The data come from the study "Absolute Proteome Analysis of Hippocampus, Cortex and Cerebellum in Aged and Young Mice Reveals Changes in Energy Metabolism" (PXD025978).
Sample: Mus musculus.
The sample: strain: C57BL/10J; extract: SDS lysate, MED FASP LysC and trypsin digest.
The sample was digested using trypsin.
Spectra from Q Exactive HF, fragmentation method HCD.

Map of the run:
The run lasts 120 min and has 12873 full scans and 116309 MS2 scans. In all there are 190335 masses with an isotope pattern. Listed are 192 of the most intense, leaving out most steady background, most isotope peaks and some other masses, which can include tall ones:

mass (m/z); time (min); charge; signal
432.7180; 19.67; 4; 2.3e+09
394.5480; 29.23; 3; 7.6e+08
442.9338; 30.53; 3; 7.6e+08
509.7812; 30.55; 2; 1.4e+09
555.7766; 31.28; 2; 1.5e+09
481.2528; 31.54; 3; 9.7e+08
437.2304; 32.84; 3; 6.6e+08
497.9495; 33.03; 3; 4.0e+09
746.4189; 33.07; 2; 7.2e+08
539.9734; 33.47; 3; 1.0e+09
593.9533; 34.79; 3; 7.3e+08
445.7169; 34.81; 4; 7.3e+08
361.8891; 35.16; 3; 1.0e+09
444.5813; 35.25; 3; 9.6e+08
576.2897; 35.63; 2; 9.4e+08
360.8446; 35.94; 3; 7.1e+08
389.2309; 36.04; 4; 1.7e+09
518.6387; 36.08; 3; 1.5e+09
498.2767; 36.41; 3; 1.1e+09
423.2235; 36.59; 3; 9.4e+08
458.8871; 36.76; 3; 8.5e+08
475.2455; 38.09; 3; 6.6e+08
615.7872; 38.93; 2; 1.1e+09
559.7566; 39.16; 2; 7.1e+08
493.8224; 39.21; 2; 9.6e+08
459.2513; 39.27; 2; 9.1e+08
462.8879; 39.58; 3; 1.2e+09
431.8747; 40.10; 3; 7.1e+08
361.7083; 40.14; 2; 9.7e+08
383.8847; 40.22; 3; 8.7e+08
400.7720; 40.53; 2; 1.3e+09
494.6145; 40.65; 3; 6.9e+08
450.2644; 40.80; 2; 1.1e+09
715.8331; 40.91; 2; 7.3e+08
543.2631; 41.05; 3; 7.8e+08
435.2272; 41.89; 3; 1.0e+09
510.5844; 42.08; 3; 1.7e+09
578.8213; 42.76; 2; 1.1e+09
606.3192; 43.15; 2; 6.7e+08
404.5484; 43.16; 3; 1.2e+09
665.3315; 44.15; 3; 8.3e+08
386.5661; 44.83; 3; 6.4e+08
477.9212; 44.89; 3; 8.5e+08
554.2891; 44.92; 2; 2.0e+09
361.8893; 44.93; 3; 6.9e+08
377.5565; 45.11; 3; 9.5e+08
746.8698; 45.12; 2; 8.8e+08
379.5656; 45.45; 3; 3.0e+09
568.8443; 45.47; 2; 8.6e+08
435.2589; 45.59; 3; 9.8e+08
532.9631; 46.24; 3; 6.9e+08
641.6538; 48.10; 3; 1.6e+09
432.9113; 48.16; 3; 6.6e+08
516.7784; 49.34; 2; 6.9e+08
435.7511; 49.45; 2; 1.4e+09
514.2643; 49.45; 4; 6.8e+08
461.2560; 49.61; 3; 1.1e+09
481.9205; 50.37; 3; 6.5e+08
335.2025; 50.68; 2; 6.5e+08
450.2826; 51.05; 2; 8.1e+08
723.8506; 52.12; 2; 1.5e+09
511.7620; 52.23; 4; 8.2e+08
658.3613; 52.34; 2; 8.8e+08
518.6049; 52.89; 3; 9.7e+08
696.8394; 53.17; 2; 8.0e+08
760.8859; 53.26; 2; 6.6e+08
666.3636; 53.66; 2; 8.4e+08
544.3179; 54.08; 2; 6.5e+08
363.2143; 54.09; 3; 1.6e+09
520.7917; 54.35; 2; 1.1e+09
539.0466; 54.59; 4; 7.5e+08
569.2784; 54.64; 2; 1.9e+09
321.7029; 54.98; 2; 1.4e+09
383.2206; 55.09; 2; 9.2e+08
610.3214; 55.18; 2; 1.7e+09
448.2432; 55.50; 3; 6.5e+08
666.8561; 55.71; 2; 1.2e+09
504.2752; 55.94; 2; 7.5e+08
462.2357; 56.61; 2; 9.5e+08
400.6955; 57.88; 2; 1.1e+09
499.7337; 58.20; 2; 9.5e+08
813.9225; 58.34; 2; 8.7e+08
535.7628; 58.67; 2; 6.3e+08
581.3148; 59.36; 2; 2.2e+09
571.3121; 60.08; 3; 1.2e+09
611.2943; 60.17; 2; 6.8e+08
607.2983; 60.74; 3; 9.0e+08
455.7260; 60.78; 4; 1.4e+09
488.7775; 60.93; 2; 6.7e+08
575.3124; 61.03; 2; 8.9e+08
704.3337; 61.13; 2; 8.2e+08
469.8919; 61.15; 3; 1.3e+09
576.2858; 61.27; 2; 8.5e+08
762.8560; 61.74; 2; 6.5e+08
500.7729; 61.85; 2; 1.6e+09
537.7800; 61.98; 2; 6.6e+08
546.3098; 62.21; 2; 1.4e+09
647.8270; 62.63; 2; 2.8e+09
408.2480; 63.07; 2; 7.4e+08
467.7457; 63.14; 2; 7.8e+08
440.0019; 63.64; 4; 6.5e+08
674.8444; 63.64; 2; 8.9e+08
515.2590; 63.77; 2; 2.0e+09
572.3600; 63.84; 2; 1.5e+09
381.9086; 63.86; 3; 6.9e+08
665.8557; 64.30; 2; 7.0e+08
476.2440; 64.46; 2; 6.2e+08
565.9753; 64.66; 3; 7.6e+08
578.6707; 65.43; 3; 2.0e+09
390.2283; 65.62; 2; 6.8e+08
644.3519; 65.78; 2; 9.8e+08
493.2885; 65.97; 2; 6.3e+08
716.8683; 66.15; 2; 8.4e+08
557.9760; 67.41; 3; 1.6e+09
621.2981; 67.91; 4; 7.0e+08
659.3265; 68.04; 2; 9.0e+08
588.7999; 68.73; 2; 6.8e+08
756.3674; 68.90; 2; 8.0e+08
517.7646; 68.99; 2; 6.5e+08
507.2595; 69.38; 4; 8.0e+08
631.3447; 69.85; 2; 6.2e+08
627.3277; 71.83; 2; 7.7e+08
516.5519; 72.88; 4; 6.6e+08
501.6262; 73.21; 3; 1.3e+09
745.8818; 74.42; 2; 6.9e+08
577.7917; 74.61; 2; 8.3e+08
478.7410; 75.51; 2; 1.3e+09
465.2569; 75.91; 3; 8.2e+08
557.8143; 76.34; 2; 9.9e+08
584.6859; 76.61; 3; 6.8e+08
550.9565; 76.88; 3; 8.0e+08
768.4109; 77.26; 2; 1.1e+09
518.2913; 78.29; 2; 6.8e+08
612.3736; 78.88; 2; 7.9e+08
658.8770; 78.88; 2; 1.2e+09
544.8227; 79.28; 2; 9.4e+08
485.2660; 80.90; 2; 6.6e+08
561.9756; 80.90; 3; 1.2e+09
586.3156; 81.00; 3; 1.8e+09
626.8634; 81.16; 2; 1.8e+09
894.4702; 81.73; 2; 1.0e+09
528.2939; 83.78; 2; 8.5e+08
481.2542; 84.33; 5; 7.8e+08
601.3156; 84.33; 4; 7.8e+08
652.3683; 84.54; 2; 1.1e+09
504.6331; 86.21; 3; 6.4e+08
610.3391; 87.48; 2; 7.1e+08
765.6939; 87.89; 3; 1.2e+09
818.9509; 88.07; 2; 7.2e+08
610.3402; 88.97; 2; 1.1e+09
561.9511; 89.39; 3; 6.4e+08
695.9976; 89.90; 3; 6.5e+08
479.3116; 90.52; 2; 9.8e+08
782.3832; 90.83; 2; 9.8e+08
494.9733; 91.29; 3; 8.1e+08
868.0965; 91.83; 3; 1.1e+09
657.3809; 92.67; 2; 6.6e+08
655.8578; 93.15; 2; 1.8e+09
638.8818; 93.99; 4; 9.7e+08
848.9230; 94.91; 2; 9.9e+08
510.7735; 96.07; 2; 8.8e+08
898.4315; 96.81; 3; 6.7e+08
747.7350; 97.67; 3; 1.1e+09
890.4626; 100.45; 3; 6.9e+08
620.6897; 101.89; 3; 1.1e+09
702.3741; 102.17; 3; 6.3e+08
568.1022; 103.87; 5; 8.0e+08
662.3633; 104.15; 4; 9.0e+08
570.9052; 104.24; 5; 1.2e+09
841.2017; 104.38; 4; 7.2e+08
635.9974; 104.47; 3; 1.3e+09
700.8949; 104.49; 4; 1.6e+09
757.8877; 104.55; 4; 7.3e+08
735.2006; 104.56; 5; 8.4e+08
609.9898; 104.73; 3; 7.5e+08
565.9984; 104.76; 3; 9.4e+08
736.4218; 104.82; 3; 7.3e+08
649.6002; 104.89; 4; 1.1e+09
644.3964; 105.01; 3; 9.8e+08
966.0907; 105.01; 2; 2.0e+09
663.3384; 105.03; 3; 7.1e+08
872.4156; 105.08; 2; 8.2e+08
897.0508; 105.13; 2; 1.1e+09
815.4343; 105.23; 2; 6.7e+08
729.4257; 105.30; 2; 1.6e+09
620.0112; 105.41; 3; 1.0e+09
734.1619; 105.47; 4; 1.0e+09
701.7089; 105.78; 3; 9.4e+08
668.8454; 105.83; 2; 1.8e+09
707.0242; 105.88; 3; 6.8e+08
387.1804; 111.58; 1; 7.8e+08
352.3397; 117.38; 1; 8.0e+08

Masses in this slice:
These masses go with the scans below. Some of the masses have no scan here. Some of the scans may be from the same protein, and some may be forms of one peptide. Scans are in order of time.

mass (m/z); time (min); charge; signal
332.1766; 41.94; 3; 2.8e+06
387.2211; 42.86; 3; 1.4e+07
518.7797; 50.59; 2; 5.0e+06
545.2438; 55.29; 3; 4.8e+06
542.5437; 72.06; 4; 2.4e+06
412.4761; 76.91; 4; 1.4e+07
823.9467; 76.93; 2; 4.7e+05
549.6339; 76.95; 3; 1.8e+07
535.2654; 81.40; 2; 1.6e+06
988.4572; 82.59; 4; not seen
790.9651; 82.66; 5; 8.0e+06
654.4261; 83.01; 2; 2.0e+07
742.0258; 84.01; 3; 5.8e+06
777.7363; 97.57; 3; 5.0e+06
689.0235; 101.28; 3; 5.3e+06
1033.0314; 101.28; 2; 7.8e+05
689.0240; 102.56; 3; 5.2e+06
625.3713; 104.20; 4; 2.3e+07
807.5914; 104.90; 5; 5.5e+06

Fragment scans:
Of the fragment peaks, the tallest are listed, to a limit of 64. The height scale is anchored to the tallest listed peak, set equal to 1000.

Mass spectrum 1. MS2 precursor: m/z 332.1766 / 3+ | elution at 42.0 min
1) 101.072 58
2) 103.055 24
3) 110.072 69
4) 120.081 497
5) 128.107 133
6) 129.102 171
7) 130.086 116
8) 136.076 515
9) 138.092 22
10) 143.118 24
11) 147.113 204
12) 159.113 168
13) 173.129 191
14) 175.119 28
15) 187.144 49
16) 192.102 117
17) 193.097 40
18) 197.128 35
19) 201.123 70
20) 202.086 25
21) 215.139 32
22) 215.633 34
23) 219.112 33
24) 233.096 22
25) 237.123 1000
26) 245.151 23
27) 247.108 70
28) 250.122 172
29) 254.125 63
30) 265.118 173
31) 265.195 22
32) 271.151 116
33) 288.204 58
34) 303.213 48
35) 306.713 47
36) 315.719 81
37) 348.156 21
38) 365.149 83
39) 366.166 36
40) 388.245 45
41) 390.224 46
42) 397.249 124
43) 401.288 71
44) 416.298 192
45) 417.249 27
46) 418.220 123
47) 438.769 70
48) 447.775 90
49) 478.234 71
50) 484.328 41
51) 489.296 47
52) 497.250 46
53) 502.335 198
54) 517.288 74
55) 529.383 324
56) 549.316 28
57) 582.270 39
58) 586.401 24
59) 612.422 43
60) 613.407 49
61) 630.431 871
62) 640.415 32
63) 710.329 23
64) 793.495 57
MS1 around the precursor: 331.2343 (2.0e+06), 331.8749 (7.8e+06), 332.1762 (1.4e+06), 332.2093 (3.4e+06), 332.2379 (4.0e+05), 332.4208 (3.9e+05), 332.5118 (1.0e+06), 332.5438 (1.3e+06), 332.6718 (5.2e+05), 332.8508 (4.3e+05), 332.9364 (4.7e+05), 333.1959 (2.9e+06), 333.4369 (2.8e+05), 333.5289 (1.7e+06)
Peak annotations: y1 +K (147.113); y2 +C (250.122); y3 +D (365.149); y4 +L (478.234); b2 +NR (271.151); b3 +F (418.220); b4 +V (517.288); y1-H2O (129.102); y1-NH3 (130.086); y2-NH3 (233.096); b2-NH3 (254.125); a3 (390.224); a4 (489.296); immonium F (120.081)
Candidate peptides: {"NRFVLDCK": "high, 99%"}
Protein: Platelet-activating factor acetylhydrolase IB subunit alpha2 (Pafah1b2, Q61206)

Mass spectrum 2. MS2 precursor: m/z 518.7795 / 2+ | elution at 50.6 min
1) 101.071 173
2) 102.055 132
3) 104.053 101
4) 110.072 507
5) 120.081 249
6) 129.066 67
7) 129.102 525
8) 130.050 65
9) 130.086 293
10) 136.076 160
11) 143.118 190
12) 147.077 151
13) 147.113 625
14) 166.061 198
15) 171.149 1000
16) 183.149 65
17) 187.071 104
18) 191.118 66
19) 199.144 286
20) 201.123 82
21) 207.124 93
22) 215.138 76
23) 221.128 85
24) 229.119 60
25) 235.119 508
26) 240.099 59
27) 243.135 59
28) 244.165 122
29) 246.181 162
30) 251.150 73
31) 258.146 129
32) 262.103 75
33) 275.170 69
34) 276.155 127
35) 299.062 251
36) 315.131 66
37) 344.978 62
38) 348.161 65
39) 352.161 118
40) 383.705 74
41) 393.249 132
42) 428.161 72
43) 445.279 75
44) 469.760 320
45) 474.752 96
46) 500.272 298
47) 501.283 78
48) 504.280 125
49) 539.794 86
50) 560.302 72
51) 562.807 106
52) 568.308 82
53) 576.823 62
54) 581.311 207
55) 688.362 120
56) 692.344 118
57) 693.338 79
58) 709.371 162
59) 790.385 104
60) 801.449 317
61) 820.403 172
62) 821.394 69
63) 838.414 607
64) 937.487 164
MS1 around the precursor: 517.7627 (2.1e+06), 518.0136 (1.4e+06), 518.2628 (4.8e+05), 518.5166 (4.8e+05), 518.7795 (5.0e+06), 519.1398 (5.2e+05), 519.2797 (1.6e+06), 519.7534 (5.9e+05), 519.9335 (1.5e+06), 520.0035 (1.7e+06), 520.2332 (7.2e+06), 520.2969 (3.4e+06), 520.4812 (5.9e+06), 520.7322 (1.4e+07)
Peak annotations: y1 +K (147.113); y2 +V (246.181); y3 +F (393.249); y5 +GM (581.311); y6 +Q (709.371); y7 +E (838.414); y8 +V (937.487); b2 +VV (199.144); y1-H2O (129.102); y1-NH3 (130.086); y6-NH3 (692.344); y7-H2O (820.403); y7-NH3 (821.394); a2 (171.149); internal EQG (315.131); immonium Q (101.071); immonium E (102.055); immonium M (104.053); immonium F (120.081)
Candidate peptides: {"VVEQGMFVK": "high, 99%"}
Protein: Ubiquitin carboxyl-terminal hydrolase 15 (Usp15, Q8R5H1)

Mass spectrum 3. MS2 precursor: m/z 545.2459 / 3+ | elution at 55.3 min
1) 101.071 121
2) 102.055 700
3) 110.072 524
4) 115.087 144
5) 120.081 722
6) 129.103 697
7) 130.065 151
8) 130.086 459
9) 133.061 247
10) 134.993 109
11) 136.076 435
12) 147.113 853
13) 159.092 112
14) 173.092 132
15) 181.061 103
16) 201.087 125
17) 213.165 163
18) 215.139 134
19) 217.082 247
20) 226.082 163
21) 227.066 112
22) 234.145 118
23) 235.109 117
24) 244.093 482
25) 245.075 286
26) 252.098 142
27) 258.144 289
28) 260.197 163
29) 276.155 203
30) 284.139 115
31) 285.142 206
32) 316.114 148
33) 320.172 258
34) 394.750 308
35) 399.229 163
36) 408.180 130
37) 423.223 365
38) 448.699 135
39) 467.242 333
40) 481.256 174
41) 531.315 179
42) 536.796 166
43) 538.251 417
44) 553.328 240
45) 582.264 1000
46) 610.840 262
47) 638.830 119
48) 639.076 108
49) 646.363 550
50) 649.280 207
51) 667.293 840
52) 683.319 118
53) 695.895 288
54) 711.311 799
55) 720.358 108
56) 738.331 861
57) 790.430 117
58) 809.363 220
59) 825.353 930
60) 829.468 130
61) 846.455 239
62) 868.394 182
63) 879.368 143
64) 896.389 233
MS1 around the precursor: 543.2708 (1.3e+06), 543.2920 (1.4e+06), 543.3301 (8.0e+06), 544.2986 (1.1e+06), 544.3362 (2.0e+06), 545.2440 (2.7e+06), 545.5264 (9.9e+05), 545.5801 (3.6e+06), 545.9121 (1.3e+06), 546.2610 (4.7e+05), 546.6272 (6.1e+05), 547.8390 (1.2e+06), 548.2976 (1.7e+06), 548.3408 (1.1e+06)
Peak annotations: y1 +K (147.113); y2 +E (276.155); y3 +F (423.223); y4 +D (538.251); y5 +E (667.293); y6 +A (738.331); y7 +A (809.363); b2 +RY (320.172); b3 +F (467.242); b4 +D (582.264); b5 +E (711.311); b6 +N (825.353); b7 +A (896.389); b7++ (448.699); y1-H2O (129.103); y1-NH3 (130.086); y2-H2O (258.144); y5-H2O (649.280); b7-NH3 (879.368); a5 (683.319); a7 (868.394); internal AE-CO (173.092); internal AE (201.087); internal DE-CO (217.082); internal EN-H2O (226.082); internal DE-H2O (227.066); internal EN (244.093); internal DE (245.075); internal AED (316.114); immonium E (102.055); immonium F (120.081); immonium Y (136.076)
Candidate peptides: {"RYFDENAAEDFEK": "high, 99%"}
Protein: Ubiquitin carboxyl-terminal hydrolase 15 (Usp15, Q8R5H1)

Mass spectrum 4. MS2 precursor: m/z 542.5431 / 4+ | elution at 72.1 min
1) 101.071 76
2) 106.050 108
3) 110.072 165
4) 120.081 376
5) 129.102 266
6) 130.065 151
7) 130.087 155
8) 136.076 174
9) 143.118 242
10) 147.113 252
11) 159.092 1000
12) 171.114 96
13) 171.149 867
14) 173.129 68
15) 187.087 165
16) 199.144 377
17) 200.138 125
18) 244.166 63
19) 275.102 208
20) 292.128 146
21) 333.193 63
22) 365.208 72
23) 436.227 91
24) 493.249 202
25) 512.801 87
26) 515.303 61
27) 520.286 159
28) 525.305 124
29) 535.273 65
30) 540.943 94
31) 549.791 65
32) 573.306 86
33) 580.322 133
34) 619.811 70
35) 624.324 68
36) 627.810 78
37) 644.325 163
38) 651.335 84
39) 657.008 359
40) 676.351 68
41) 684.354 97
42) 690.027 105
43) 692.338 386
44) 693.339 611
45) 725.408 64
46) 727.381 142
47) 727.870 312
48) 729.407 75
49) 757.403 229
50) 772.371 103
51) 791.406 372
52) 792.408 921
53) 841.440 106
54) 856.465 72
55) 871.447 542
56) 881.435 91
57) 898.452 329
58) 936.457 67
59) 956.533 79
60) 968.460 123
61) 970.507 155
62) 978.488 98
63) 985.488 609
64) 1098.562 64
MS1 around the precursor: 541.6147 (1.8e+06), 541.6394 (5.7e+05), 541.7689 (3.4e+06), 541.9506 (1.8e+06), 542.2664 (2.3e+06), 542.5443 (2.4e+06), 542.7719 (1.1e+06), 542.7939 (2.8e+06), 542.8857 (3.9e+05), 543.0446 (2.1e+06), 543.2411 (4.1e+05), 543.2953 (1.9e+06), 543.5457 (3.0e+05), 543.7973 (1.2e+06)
Peak annotations: y1 +K (147.113); y4 +YRN (580.322); y5 +F (727.381); y6 +N (841.440); y7 +G (898.452); y8 +S (985.488); y8++ (493.249); y9 +I (1098.562); y9++ (549.791); y17+++ (657.008); y18+++ +V (690.027); b2 +VV (199.144); y1-H2O (129.102); y1-NH3 (130.087); y7-NH3 (881.435); y8-NH3 (968.460); a2 (171.149); immonium F (120.081); immonium Y (136.076)
Candidate peptides: {"VVVVRCEGINISGNFYRNK": "high, 99%"}
Protein: Large ribosomal subunit protein uL13 (Rpl13a, P19253)

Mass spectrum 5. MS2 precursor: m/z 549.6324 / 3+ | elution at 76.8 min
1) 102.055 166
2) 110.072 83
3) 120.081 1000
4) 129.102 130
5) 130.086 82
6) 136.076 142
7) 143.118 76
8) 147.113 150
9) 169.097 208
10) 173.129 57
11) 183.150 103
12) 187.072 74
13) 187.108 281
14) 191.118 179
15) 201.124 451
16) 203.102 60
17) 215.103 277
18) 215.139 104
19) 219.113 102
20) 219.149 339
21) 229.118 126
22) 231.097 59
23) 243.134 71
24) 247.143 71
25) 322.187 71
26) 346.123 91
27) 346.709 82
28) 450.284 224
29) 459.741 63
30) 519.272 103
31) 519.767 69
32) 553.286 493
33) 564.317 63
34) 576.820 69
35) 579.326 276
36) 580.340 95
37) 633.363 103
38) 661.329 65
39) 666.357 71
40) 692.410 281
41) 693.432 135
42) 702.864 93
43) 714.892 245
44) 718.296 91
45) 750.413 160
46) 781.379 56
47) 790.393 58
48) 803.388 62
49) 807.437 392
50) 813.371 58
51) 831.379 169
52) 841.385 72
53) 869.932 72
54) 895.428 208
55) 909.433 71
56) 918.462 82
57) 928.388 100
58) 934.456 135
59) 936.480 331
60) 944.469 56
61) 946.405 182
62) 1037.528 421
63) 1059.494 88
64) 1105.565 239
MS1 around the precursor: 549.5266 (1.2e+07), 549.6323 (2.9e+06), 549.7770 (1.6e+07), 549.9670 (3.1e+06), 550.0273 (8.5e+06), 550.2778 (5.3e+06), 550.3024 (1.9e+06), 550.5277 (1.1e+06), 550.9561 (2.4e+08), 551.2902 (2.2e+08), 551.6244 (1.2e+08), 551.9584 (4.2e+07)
Peak annotations: y1 +K (147.113); y10++ (576.820); y11++ +L (633.363); y12++ +Y (714.892); y13++ +A (750.413); b2 +FA (219.113); y1-H2O (129.102); y1-NH3 (130.086); a2 (191.118); internal LAH (322.187); immonium E (102.055); immonium H (110.072); immonium F (120.081); immonium Y (136.076)
Candidate peptides: {"FAYLGRLAHEVGWK": "fairly high, 90%"}
Protein: Large ribosomal subunit protein uL13 (Rpl13a, P19253)
Probable second peptide in the scan: VDLENRCQSLTEDLEFRK [z=4] - b2 (215.103); y3 (450.284); y4 (579.326); y5 (692.410); y6 (807.437); y7 (936.480); y8 (1037.528)

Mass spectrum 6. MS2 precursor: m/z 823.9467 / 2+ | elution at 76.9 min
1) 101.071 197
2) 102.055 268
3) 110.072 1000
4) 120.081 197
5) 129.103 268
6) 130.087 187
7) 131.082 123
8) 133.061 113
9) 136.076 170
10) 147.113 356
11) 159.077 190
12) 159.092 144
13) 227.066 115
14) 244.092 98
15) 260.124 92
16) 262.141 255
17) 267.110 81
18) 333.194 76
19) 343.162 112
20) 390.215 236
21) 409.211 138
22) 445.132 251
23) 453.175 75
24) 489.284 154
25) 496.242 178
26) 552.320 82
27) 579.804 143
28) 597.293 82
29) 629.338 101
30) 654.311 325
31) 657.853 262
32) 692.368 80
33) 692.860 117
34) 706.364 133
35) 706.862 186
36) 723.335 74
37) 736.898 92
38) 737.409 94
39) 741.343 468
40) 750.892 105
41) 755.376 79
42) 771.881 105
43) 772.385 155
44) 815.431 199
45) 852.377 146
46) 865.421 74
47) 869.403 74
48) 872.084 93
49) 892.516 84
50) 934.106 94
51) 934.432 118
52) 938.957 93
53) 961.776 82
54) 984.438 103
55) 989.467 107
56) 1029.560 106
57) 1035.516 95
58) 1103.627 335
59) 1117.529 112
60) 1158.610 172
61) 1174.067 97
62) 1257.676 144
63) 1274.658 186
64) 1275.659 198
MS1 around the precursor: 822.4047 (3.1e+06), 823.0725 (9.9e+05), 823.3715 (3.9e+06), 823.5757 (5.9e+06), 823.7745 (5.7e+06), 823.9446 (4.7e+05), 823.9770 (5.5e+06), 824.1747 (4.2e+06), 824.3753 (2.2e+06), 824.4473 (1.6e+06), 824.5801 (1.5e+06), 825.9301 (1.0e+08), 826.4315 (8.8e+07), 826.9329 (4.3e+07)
Peak annotations: y1 +K (147.113); y2 +W (333.194); y3 +G (390.215); y4 +V (489.284); y6 +HE (755.376); b8 (892.516); b9 +H (1029.560); b10 +E (1158.610); b10++ (579.804); b11 +V (1257.676); b11++ (629.338); b12++ +G (657.853); b13++ +W (750.892); y1-H2O (129.103); y1-NH3 (130.087); precursor-NH3++ (815.431); immonium E (102.055); immonium H (110.072); immonium F (120.081); immonium Y (136.076); immonium W (159.092)
Candidate peptides: {"FAYLGRLAHEVGWK": "fairly high, 90%"}
Protein: Large ribosomal subunit protein uL13 (Rpl13a, P19253)
Probable second peptide in the scan: TGTLTQNRMTVAHMWFDNQIHEADTTEDQSGTSFDK [z=5] - b2 (159.077); b3 (260.124); y2 (262.141); y3 (409.211); y4 (496.242); y5 (597.293); y6 (654.311); y7 (741.343); y8 (869.403); b12 (1274.658)

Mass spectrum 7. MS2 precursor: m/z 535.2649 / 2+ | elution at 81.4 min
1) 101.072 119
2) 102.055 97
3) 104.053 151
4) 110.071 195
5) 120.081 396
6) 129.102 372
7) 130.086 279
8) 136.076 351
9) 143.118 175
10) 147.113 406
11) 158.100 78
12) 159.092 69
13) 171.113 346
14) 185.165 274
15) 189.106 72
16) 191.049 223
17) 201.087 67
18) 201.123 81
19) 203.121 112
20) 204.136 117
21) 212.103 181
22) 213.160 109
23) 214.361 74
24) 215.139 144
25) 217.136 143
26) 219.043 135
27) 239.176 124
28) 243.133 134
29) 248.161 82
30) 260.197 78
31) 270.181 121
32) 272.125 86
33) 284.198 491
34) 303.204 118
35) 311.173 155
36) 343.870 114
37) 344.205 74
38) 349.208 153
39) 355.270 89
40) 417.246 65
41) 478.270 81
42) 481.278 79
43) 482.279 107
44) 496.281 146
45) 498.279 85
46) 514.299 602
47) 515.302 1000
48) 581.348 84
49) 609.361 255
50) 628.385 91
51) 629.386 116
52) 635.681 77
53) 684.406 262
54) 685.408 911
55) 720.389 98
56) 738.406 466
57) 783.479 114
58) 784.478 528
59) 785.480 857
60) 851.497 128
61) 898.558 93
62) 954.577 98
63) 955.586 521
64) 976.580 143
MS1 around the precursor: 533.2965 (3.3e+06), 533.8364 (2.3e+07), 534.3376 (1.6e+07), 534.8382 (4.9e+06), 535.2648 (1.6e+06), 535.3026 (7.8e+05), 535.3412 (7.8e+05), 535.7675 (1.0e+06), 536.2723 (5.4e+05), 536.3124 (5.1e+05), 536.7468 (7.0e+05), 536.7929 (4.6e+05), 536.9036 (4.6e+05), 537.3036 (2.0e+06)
Peak annotations: y1 +K (147.113); y2 +T (248.161); y3 +T (349.208); y4 +F (496.281); y5 +L (609.361); y6 +E (738.406); y7 +I (851.497); b2 +DC (219.043); y1-H2O (129.102); y1-NH3 (130.086); y4-H2O (478.270); y6-H2O (720.389); y7-H2O++ (417.246); a2 (191.049); immonium E (102.055); immonium F (120.081)
Candidate peptides: {"DCIELFTTK": "high, 99%"}
Protein: Ubiquitin carboxyl-terminal hydrolase 15 (Usp15, Q8R5H1)
Probable second peptide in the scan: IGIVGLPNVGK [z=2] - b2 (171.113); y2 (204.136); b3 (284.198); y3 (303.204); y5 (514.299); y7 (684.406); y8 (783.479)

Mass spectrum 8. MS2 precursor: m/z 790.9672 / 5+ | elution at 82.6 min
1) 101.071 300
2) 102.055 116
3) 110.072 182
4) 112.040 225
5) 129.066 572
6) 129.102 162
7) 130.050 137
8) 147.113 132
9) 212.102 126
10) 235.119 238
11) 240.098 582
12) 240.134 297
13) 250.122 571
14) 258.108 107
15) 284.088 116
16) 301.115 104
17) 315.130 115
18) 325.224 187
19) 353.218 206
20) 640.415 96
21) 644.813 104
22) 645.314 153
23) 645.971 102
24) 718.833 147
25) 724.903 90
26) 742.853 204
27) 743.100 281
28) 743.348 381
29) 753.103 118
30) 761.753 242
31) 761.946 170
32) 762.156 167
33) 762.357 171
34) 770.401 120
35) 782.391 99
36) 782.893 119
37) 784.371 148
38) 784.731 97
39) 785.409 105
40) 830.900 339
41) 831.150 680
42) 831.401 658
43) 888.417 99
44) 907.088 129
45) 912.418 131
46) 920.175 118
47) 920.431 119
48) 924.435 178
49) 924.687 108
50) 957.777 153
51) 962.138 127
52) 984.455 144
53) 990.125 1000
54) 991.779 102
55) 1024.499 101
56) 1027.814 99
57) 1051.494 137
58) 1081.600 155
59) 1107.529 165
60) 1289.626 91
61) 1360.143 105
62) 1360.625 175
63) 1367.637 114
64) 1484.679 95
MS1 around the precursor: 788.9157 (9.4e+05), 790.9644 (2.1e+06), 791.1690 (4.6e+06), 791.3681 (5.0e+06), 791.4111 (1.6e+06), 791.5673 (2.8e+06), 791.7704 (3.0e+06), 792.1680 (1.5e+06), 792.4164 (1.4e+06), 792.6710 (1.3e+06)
Peak annotations: y1 +K (147.113); y2 +C (250.122); y22+++ (888.417); y23++ +A (1367.637); y24+++ +H (957.777); y25++ +P (1484.679); y25+++ (990.125); y26+++ +I (1027.814); y27+++ +A (1051.494); y29+++ +PA (1107.529); b1 +(ac)-S (130.050); b2 +Q (258.108); b3 +G (315.130); y1-H2O (129.102); b2-H2O (240.098); a1 (102.055); internal PAA (240.134); internal QGD (301.115); internal PAAI (353.218); immonium Q (101.071); immonium H (110.072)
Candidate peptides: {"(ac)-SQGDSNPAAIPHAAEDIQGDDRWMSQHNRFVLDCK": "fairly high, 90%"}
Protein: Platelet-activating factor acetylhydrolase IB subunit alpha2 (Pafah1b2, Q61206)

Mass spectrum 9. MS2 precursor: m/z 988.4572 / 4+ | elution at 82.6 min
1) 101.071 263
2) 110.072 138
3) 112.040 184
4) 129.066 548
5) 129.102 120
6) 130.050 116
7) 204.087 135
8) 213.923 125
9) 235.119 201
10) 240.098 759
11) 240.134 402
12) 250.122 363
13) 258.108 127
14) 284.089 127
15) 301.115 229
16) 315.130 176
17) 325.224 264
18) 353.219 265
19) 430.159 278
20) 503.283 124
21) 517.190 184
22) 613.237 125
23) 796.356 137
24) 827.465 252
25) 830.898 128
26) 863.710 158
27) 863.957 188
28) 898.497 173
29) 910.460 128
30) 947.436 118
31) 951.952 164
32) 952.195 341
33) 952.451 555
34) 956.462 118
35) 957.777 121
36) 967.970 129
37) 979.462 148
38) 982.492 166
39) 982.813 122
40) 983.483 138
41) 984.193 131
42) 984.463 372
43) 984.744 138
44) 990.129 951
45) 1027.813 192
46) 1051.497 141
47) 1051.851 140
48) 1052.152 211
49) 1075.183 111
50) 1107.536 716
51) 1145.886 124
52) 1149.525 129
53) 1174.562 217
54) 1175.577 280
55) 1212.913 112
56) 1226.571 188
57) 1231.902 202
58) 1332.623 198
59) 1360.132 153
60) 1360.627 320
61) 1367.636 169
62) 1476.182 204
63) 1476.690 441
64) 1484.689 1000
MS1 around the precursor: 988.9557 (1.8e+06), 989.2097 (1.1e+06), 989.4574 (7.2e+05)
Same neutral mass as scan 8, at another charge and at about the same time. Shared peaks include scan 8's y2, y23++, y24+++, y25++, y25+++, y26+++, y27+++ and y29+++.
Peak annotations: y2 +CK (250.122); y14++ (910.460); y15++ +D (967.970); y19++ (1174.562); y23++ (1367.636); y24+++ +H (957.777); y25++ +P (1484.689); y25+++ (990.129); y26+++ +I (1027.813); y27+++ +A (1051.497); y28+++ +A (1075.183); y29+++ +P (1107.536); y32+++ +DSN (1212.913); y33+++ +G (1231.902); b1 +(ac)-S (130.050); b2 +Q (258.108); b3 +G (315.130); b4 +D (430.159); b5 +S (517.190); y1-H2O (129.102); y25-NH3++ (1476.182); b2-H2O (240.098); precursor-NH3++++ (984.193); internal PH (235.119); internal PAA (240.134); internal QGD (301.115); internal PAAI (353.219); immonium Q (101.071); immonium H (110.072); y25-NH3++ isotope (1476.690)
Candidate peptides: {"(ac)-SQGDSNPAAIPHAAEDIQGDDRWMSQHNRFVLDCK": "fairly high, 90%"}
Protein: Platelet-activating factor acetylhydrolase IB subunit alpha2 (Pafah1b2, Q61206)

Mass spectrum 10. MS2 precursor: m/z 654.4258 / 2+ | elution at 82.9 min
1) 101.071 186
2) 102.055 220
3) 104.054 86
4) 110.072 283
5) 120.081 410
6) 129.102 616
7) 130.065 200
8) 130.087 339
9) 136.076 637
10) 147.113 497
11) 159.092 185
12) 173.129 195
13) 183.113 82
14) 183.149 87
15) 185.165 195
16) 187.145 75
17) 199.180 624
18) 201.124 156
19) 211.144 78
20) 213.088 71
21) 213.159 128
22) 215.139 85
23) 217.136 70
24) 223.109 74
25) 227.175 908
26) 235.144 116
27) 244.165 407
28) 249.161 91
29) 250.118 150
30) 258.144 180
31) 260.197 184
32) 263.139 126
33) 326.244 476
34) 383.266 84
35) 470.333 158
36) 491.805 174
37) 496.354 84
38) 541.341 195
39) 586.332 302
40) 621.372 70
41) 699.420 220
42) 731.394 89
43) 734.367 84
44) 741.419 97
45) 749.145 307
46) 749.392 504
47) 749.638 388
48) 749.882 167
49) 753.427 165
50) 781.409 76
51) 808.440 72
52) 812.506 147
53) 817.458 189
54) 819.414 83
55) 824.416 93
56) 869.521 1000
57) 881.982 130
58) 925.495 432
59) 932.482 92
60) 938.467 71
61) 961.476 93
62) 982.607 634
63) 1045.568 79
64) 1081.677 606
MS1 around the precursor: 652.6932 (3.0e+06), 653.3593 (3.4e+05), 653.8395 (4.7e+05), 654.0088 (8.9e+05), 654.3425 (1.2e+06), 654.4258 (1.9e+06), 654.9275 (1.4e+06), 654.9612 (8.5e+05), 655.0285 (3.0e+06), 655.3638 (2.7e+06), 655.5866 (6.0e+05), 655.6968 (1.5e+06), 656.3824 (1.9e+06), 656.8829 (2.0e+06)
Peak annotations: y1 +K (147.113); y5 (586.332); y6 +L (699.420); y7 +L (812.506); y8 +G (869.521); y9 +L (982.607); y9++ (491.805); y10 +V (1081.677); y10++ (541.341); b2 +II (227.175); b3 +V (326.244); b5 +LG (496.354); y1-H2O (129.102); y1-NH3 (130.087); y2-H2O (258.144); a2 (199.180); internal LP-CO (183.149); internal IV-CO (185.165); internal LP (211.144); internal IV (213.159); internal IVLG (383.266); immonium E (102.055)
Candidate peptides: {"IIVLGLLPRGEK": "high, 99%"}
Protein: Platelet-activating factor acetylhydrolase IB subunit alpha2 (Pafah1b2, Q61206)

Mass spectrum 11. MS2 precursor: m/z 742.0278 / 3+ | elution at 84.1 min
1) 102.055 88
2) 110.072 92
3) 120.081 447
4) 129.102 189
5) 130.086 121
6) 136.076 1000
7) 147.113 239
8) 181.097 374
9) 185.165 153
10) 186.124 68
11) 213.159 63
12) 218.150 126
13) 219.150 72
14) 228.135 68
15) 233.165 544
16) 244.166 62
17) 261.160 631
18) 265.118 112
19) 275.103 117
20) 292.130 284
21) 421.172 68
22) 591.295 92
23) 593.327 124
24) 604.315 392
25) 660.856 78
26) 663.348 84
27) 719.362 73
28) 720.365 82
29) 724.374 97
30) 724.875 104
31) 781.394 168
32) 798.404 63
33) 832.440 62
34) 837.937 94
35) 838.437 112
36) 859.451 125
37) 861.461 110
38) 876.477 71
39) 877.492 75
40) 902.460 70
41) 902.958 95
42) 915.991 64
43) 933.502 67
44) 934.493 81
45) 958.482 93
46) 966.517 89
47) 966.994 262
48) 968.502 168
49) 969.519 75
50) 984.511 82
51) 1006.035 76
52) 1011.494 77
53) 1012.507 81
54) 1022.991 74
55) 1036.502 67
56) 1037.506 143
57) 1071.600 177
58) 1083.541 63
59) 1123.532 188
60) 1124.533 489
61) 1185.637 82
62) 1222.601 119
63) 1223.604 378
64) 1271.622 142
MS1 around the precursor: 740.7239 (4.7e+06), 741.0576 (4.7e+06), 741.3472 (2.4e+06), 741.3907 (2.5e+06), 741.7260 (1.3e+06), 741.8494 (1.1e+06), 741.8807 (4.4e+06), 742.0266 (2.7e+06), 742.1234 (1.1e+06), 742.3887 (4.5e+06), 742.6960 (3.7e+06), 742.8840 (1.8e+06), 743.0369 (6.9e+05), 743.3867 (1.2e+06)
Peak annotations: y1 +K (147.113); y2 +A (218.150); y8 (861.461); y10 +PL (1071.600); y11 +N (1185.637); y11++ (593.327); y13++ +FD (724.374); y14++ +N (781.394); y15++ +L (837.937); y16++ +E (902.460); b2 +YQ (292.130); b3 +E (421.172); y1-H2O (129.102); y1-NH3 (130.086); b2-NH3 (275.103); immonium E (102.055); immonium F (120.081); immonium Y (136.076); y13++ isotope (724.875); y15++ isotope (838.437); y16++ isotope (902.958)
Candidate peptides: {"YQEELNFDNPLGMRGEIAK": "high, 99%"}
Protein: Ubiquitin carboxyl-terminal hydrolase 15 (Usp15, Q8R5H1)
Probable second peptide in the scan: LFVSCTIQSIDEK [z=2] - b2 (261.160); y5 (591.295); y6 (719.362); y7 (832.440); y9 (1036.502); y10 (1123.532); y11 (1222.601)

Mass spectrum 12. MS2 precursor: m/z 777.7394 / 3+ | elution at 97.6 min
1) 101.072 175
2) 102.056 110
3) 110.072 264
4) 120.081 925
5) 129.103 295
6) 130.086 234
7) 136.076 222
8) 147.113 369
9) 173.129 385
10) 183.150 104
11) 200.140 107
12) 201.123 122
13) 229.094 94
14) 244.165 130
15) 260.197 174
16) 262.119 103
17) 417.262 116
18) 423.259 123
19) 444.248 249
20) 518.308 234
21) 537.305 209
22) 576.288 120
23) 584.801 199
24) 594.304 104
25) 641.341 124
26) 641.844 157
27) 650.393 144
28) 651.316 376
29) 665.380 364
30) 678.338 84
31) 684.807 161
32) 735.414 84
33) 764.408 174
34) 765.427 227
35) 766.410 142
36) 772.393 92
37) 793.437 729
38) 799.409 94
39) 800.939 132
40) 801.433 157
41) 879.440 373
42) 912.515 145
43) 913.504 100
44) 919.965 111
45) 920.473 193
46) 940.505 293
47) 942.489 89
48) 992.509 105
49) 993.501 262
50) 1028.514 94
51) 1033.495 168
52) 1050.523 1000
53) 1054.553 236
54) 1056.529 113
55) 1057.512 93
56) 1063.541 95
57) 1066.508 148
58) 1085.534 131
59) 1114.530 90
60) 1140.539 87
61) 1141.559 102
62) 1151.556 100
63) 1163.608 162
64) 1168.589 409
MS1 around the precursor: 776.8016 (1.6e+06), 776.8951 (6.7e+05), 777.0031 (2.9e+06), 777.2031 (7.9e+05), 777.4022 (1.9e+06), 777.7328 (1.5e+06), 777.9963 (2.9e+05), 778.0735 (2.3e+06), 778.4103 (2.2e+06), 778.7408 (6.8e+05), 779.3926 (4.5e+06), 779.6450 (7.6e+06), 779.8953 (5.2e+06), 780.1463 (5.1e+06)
Peak annotations: y1 +K (147.113); y2 +I (260.197); y3 +Y (423.259); y4 +N (537.305); y5 +I (650.393); y8 +NND (993.501); y9 +G (1050.523); y10 +L (1163.608); b3 +RLF (417.262); b4 +T (518.308); b5 +F (665.380); b6 +Q (793.437); b7 +F (940.505); b8 +N (1054.553); b9 +N (1168.589); b9++ (584.801); b10++ +L (641.341); y1-H2O (129.103); y1-NH3 (130.086); y9-NH3 (1033.495); b9-NH3 (1151.556); b9-NH3++ (576.288); a7 (912.515); internal NN (229.094); internal FN (262.119); immonium Q (101.072); immonium F (120.081); immonium Y (136.076); b10++ isotope (641.844)
Candidate peptides: {"RLFTFQFNNLGNNDINYIK": "high, 99%"}
Protein: Ubiquitin carboxyl-terminal hydrolase 15 (Usp15, Q8R5H1)

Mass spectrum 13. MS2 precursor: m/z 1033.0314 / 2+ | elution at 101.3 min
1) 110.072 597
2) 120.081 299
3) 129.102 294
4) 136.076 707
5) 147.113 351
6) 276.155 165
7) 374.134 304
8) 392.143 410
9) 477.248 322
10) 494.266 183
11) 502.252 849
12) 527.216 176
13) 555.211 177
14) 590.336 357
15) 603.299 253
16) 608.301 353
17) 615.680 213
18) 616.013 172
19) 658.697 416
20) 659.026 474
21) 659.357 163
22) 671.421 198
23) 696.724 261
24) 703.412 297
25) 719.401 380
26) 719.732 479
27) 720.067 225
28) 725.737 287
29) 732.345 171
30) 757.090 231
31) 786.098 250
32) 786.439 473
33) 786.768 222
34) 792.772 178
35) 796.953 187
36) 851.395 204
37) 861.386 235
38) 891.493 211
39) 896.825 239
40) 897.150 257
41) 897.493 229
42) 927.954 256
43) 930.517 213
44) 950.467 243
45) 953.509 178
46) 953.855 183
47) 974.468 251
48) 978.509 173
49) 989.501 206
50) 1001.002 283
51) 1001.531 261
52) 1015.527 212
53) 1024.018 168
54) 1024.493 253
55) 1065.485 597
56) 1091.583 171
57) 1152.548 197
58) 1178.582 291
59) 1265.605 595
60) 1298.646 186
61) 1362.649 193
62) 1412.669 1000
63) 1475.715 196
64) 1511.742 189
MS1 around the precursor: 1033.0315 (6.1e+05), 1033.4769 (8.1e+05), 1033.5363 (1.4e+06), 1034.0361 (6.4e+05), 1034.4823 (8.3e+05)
Peak annotations: y1 +K (147.113); y2 +E (276.155); y4 +PE (502.252); y5 +T (603.299); y6 +E (732.345); y7 +E (861.386); y8 +L (974.468); y10++ +QL (608.301); y11 +M(ox) (1362.649); y12 +I (1475.715); y15++ +HEL (927.954); b4 (477.248); b5 +L (590.336); b6 +I (703.412); b8 +M(ox)Q (978.509); b9 +L (1091.583); y1-H2O (129.102); y11-CH4SO (1298.646); precursor-H2O++ (1024.018); immonium H (110.072)
Candidate peptides: {"PLHELIM(ox)QLLEETPEEK": "high, 99%"}
Protein: Platelet-activating factor acetylhydrolase IB subunit alpha2 (Pafah1b2, Q61206)

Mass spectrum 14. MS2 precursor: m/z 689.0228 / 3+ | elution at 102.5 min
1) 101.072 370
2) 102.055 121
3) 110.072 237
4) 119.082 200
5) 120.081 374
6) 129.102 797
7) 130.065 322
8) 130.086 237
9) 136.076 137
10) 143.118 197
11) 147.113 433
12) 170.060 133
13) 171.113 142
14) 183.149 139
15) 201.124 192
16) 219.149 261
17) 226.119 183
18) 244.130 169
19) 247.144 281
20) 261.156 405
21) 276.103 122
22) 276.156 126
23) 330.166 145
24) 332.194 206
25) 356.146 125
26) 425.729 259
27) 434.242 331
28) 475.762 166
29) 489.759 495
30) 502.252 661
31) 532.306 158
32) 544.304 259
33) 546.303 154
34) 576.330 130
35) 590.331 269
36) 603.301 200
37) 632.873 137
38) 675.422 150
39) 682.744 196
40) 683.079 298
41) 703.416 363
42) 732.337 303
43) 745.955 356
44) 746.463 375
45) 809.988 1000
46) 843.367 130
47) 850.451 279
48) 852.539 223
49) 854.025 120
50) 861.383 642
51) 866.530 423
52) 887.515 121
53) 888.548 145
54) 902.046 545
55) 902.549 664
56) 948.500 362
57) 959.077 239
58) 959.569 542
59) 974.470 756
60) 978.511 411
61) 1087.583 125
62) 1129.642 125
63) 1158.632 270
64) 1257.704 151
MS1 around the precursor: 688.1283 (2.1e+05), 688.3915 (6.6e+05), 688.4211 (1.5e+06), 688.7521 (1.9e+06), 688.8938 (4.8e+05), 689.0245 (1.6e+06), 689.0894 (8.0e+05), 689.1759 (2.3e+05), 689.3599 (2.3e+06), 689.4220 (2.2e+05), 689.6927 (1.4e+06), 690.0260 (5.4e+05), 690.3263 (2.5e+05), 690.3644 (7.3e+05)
The same neutral mass as scan 13, at another charge. Shared peaks include scan 13's b8, y1, y2, y4, y5, y6, y7 and y8.
Peak annotations: y1 +K (147.113); y2 +E (276.156); y4 +PE (502.252); y5 +T (603.301); y6 +E (732.337); y7 +E (861.383); y8 +L (974.470); b5 (590.331); b6 +I (703.416); b7 +M(ox) (850.451); b7++ (425.729); b8 +Q (978.511); b8++ (489.759); b9++ +L (546.303); y1-H2O (129.102); y1-NH3 (130.086); y7-H2O (843.367); a2 (183.149); a6 (675.422); internal PEE (356.146); immonium Q (101.072); immonium E (102.055); immonium H (110.072)
Candidate peptides: {"PLHELIM(ox)QLLEETPEEK": "high, 99%"}
Protein: Platelet-activating factor acetylhydrolase IB subunit alpha2 (Pafah1b2, Q61206)

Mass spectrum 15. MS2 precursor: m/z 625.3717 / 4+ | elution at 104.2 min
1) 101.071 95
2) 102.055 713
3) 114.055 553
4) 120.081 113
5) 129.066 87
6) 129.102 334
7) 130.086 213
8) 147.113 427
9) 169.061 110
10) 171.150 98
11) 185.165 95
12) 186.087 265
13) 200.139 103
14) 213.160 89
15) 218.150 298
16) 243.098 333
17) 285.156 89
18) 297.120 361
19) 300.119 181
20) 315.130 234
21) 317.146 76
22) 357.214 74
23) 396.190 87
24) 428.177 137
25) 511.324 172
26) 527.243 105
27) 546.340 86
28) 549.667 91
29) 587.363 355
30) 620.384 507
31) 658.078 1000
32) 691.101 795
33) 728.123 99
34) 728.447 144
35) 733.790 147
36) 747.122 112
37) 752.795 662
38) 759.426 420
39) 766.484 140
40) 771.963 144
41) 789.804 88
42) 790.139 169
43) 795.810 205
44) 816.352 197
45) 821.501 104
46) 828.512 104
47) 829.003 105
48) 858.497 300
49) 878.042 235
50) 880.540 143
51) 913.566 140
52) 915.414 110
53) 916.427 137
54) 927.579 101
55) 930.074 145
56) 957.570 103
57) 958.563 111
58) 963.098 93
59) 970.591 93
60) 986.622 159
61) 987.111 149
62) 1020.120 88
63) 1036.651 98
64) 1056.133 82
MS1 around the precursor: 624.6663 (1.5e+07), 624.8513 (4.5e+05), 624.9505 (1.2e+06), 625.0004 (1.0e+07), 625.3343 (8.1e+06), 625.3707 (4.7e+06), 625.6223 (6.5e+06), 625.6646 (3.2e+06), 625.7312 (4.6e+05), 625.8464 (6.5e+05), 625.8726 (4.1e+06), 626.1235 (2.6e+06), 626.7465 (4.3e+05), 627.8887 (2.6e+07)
Peak annotations: y1 +K (147.113); y2 +A (218.150); y15++ (766.484); y15+++ (511.324); y16+++ +D (549.667); y17++ +L (880.540); y17+++ (587.363); y18++ +V (930.074); y18+++ (620.384); y19++ +L (986.622); y19+++ (658.078); y20+++ +V (691.101); y21+++ +Q (733.790); y22+++ +G (752.795); y23+++ +E (795.810); b1 +(ac)-A (114.055); b2 +E (243.098); b3 +G (300.119); b4 +Q (428.177); b5 +V (527.243); y1-H2O (129.102); y1-NH3 (130.086); y2-H2O (200.139); internal VL-CO (185.165); internal GQ (186.087); internal VL (213.160); internal GQV (285.156); internal EGQ-H2O (297.120); internal EGQ (315.130); immonium Q (101.071); immonium E (102.055)
Candidate peptides: {"(ac)-AEGQVLVLDGRGHLLGRLAAIVAK": "fairly high, 90%"}
Protein: Large ribosomal subunit protein uL13 (Rpl13a, P19253)

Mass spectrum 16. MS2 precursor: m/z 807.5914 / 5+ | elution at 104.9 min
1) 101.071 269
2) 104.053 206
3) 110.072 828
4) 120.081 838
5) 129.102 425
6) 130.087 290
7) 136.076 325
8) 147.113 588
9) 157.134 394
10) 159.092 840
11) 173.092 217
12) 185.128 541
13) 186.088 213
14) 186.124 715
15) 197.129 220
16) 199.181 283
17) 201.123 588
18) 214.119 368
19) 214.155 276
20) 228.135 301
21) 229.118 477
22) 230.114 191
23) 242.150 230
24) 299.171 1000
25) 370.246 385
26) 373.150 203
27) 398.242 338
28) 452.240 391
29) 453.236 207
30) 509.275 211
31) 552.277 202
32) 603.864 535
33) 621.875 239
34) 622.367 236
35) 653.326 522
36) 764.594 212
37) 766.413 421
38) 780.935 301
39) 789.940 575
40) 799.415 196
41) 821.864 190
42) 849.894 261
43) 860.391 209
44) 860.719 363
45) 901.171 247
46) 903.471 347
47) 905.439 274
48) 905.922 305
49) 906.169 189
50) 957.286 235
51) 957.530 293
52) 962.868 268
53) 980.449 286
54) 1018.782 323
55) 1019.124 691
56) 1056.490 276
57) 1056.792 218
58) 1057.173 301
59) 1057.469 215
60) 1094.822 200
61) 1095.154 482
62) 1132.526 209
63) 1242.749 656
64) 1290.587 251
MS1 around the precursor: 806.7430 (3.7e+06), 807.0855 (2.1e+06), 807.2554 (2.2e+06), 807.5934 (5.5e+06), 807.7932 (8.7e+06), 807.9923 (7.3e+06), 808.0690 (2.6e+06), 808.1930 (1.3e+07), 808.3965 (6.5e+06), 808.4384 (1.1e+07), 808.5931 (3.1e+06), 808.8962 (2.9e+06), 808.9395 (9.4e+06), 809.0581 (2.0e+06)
Peak annotations: y1 +K (147.113); y6 (552.277); y7 +T (653.326); y8 +L (766.413); y9 +H (903.471); y9++ (452.240); y19++ (1056.490); y24+++ (860.391); y28+++ (980.449); y29+++ +D (1018.782); y31+++ +DI (1094.822); y32+++ +L (1132.526); b2 +LA (185.128); b3 +N (299.171); b4 +V (398.242); y1-H2O (129.102); y1-NH3 (130.087); y2-NH3 (201.123); b5-NH3 (509.275); b6-NH3 (622.367); a2 (157.134); a4 (370.246); internal AN (186.088); internal NV-CO (186.124); internal NV (214.119); internal QL-CO (214.155); internal VQ (228.135); internal LD (229.118); internal QL (242.150); immonium Q (101.071); immonium M (104.053); immonium H (110.072); immonium F (120.081); immonium Y (136.076); y24+++ isotope (860.719); y29+++ isotope (1019.124); y31+++ isotope (1095.154)
Candidate peptides: {"LANVQLLDIDGGFVHSDGAISCHDMFDFLHLTGGGYAK": "fairly high, 90%"}
Protein: Platelet-activating factor acetylhydrolase IB subunit alpha2 (Pafah1b2, Q61206)

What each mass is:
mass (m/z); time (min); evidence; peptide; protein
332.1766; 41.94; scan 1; NRFVLDCK; Pafah1b2
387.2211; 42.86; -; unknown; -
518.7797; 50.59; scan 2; VVEQGMFVK; Usp15
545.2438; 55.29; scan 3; RYFDENAAEDFEK; Usp15
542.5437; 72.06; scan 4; VVVVRCEGINISGNFYRNK; Rpl13a
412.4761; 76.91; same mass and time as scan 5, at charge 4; FAYLGRLAHEVGWK; Rpl13a
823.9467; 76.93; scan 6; FAYLGRLAHEVGWK; Rpl13a
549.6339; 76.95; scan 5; FAYLGRLAHEVGWK; Rpl13a
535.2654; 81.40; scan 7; DCIELFTTK; Usp15
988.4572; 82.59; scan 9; (ac)-SQGDSNPAAIPHAAEDIQGDDRWMSQHNRFVLDCK; Pafah1b2
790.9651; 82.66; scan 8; (ac)-SQGDSNPAAIPHAAEDIQGDDRWMSQHNRFVLDCK; Pafah1b2
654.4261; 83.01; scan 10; IIVLGLLPRGEK; Pafah1b2
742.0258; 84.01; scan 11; YQEELNFDNPLGMRGEIAK; Usp15
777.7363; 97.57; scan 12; RLFTFQFNNLGNNDINYIK; Usp15
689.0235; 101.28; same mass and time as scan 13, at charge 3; PLHELIM(ox)QLLEETPEEK; Pafah1b2
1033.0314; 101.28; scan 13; PLHELIM(ox)QLLEETPEEK; Pafah1b2
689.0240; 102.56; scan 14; PLHELIM(ox)QLLEETPEEK; Pafah1b2
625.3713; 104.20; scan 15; (ac)-AEGQVLVLDGRGHLLGRLAAIVAK; Rpl13a
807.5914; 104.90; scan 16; LANVQLLDIDGGFVHSDGAISCHDMFDFLHLTGGGYAK; Pafah1b2

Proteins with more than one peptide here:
- Scans 1, 8, 9, 10, 13, 14 and 16: 5 peptides of Platelet-activating factor acetylhydrolase IB subunit alpha2 (Pafah1b2, Q61206). These scans cover residues 2-36, 134-145, 167-204 and 208-224 of its 229 residues.
- Scans 2, 3, 7, 11 and 12: 5 peptides of Ubiquitin carboxyl-terminal hydrolase 15 (Usp15, Q8R5H1). These scans cover residues 117-125, 322-340, 710-728, 760-772 and 790-798 of its 981 residues.
- Scans 4, 5, 6 and 15: 3 peptides of Large ribosomal subunit protein uL13 (Rpl13a, P19253). These scans cover residues 2-25, 33-51 and 135-148 of its 203 residues.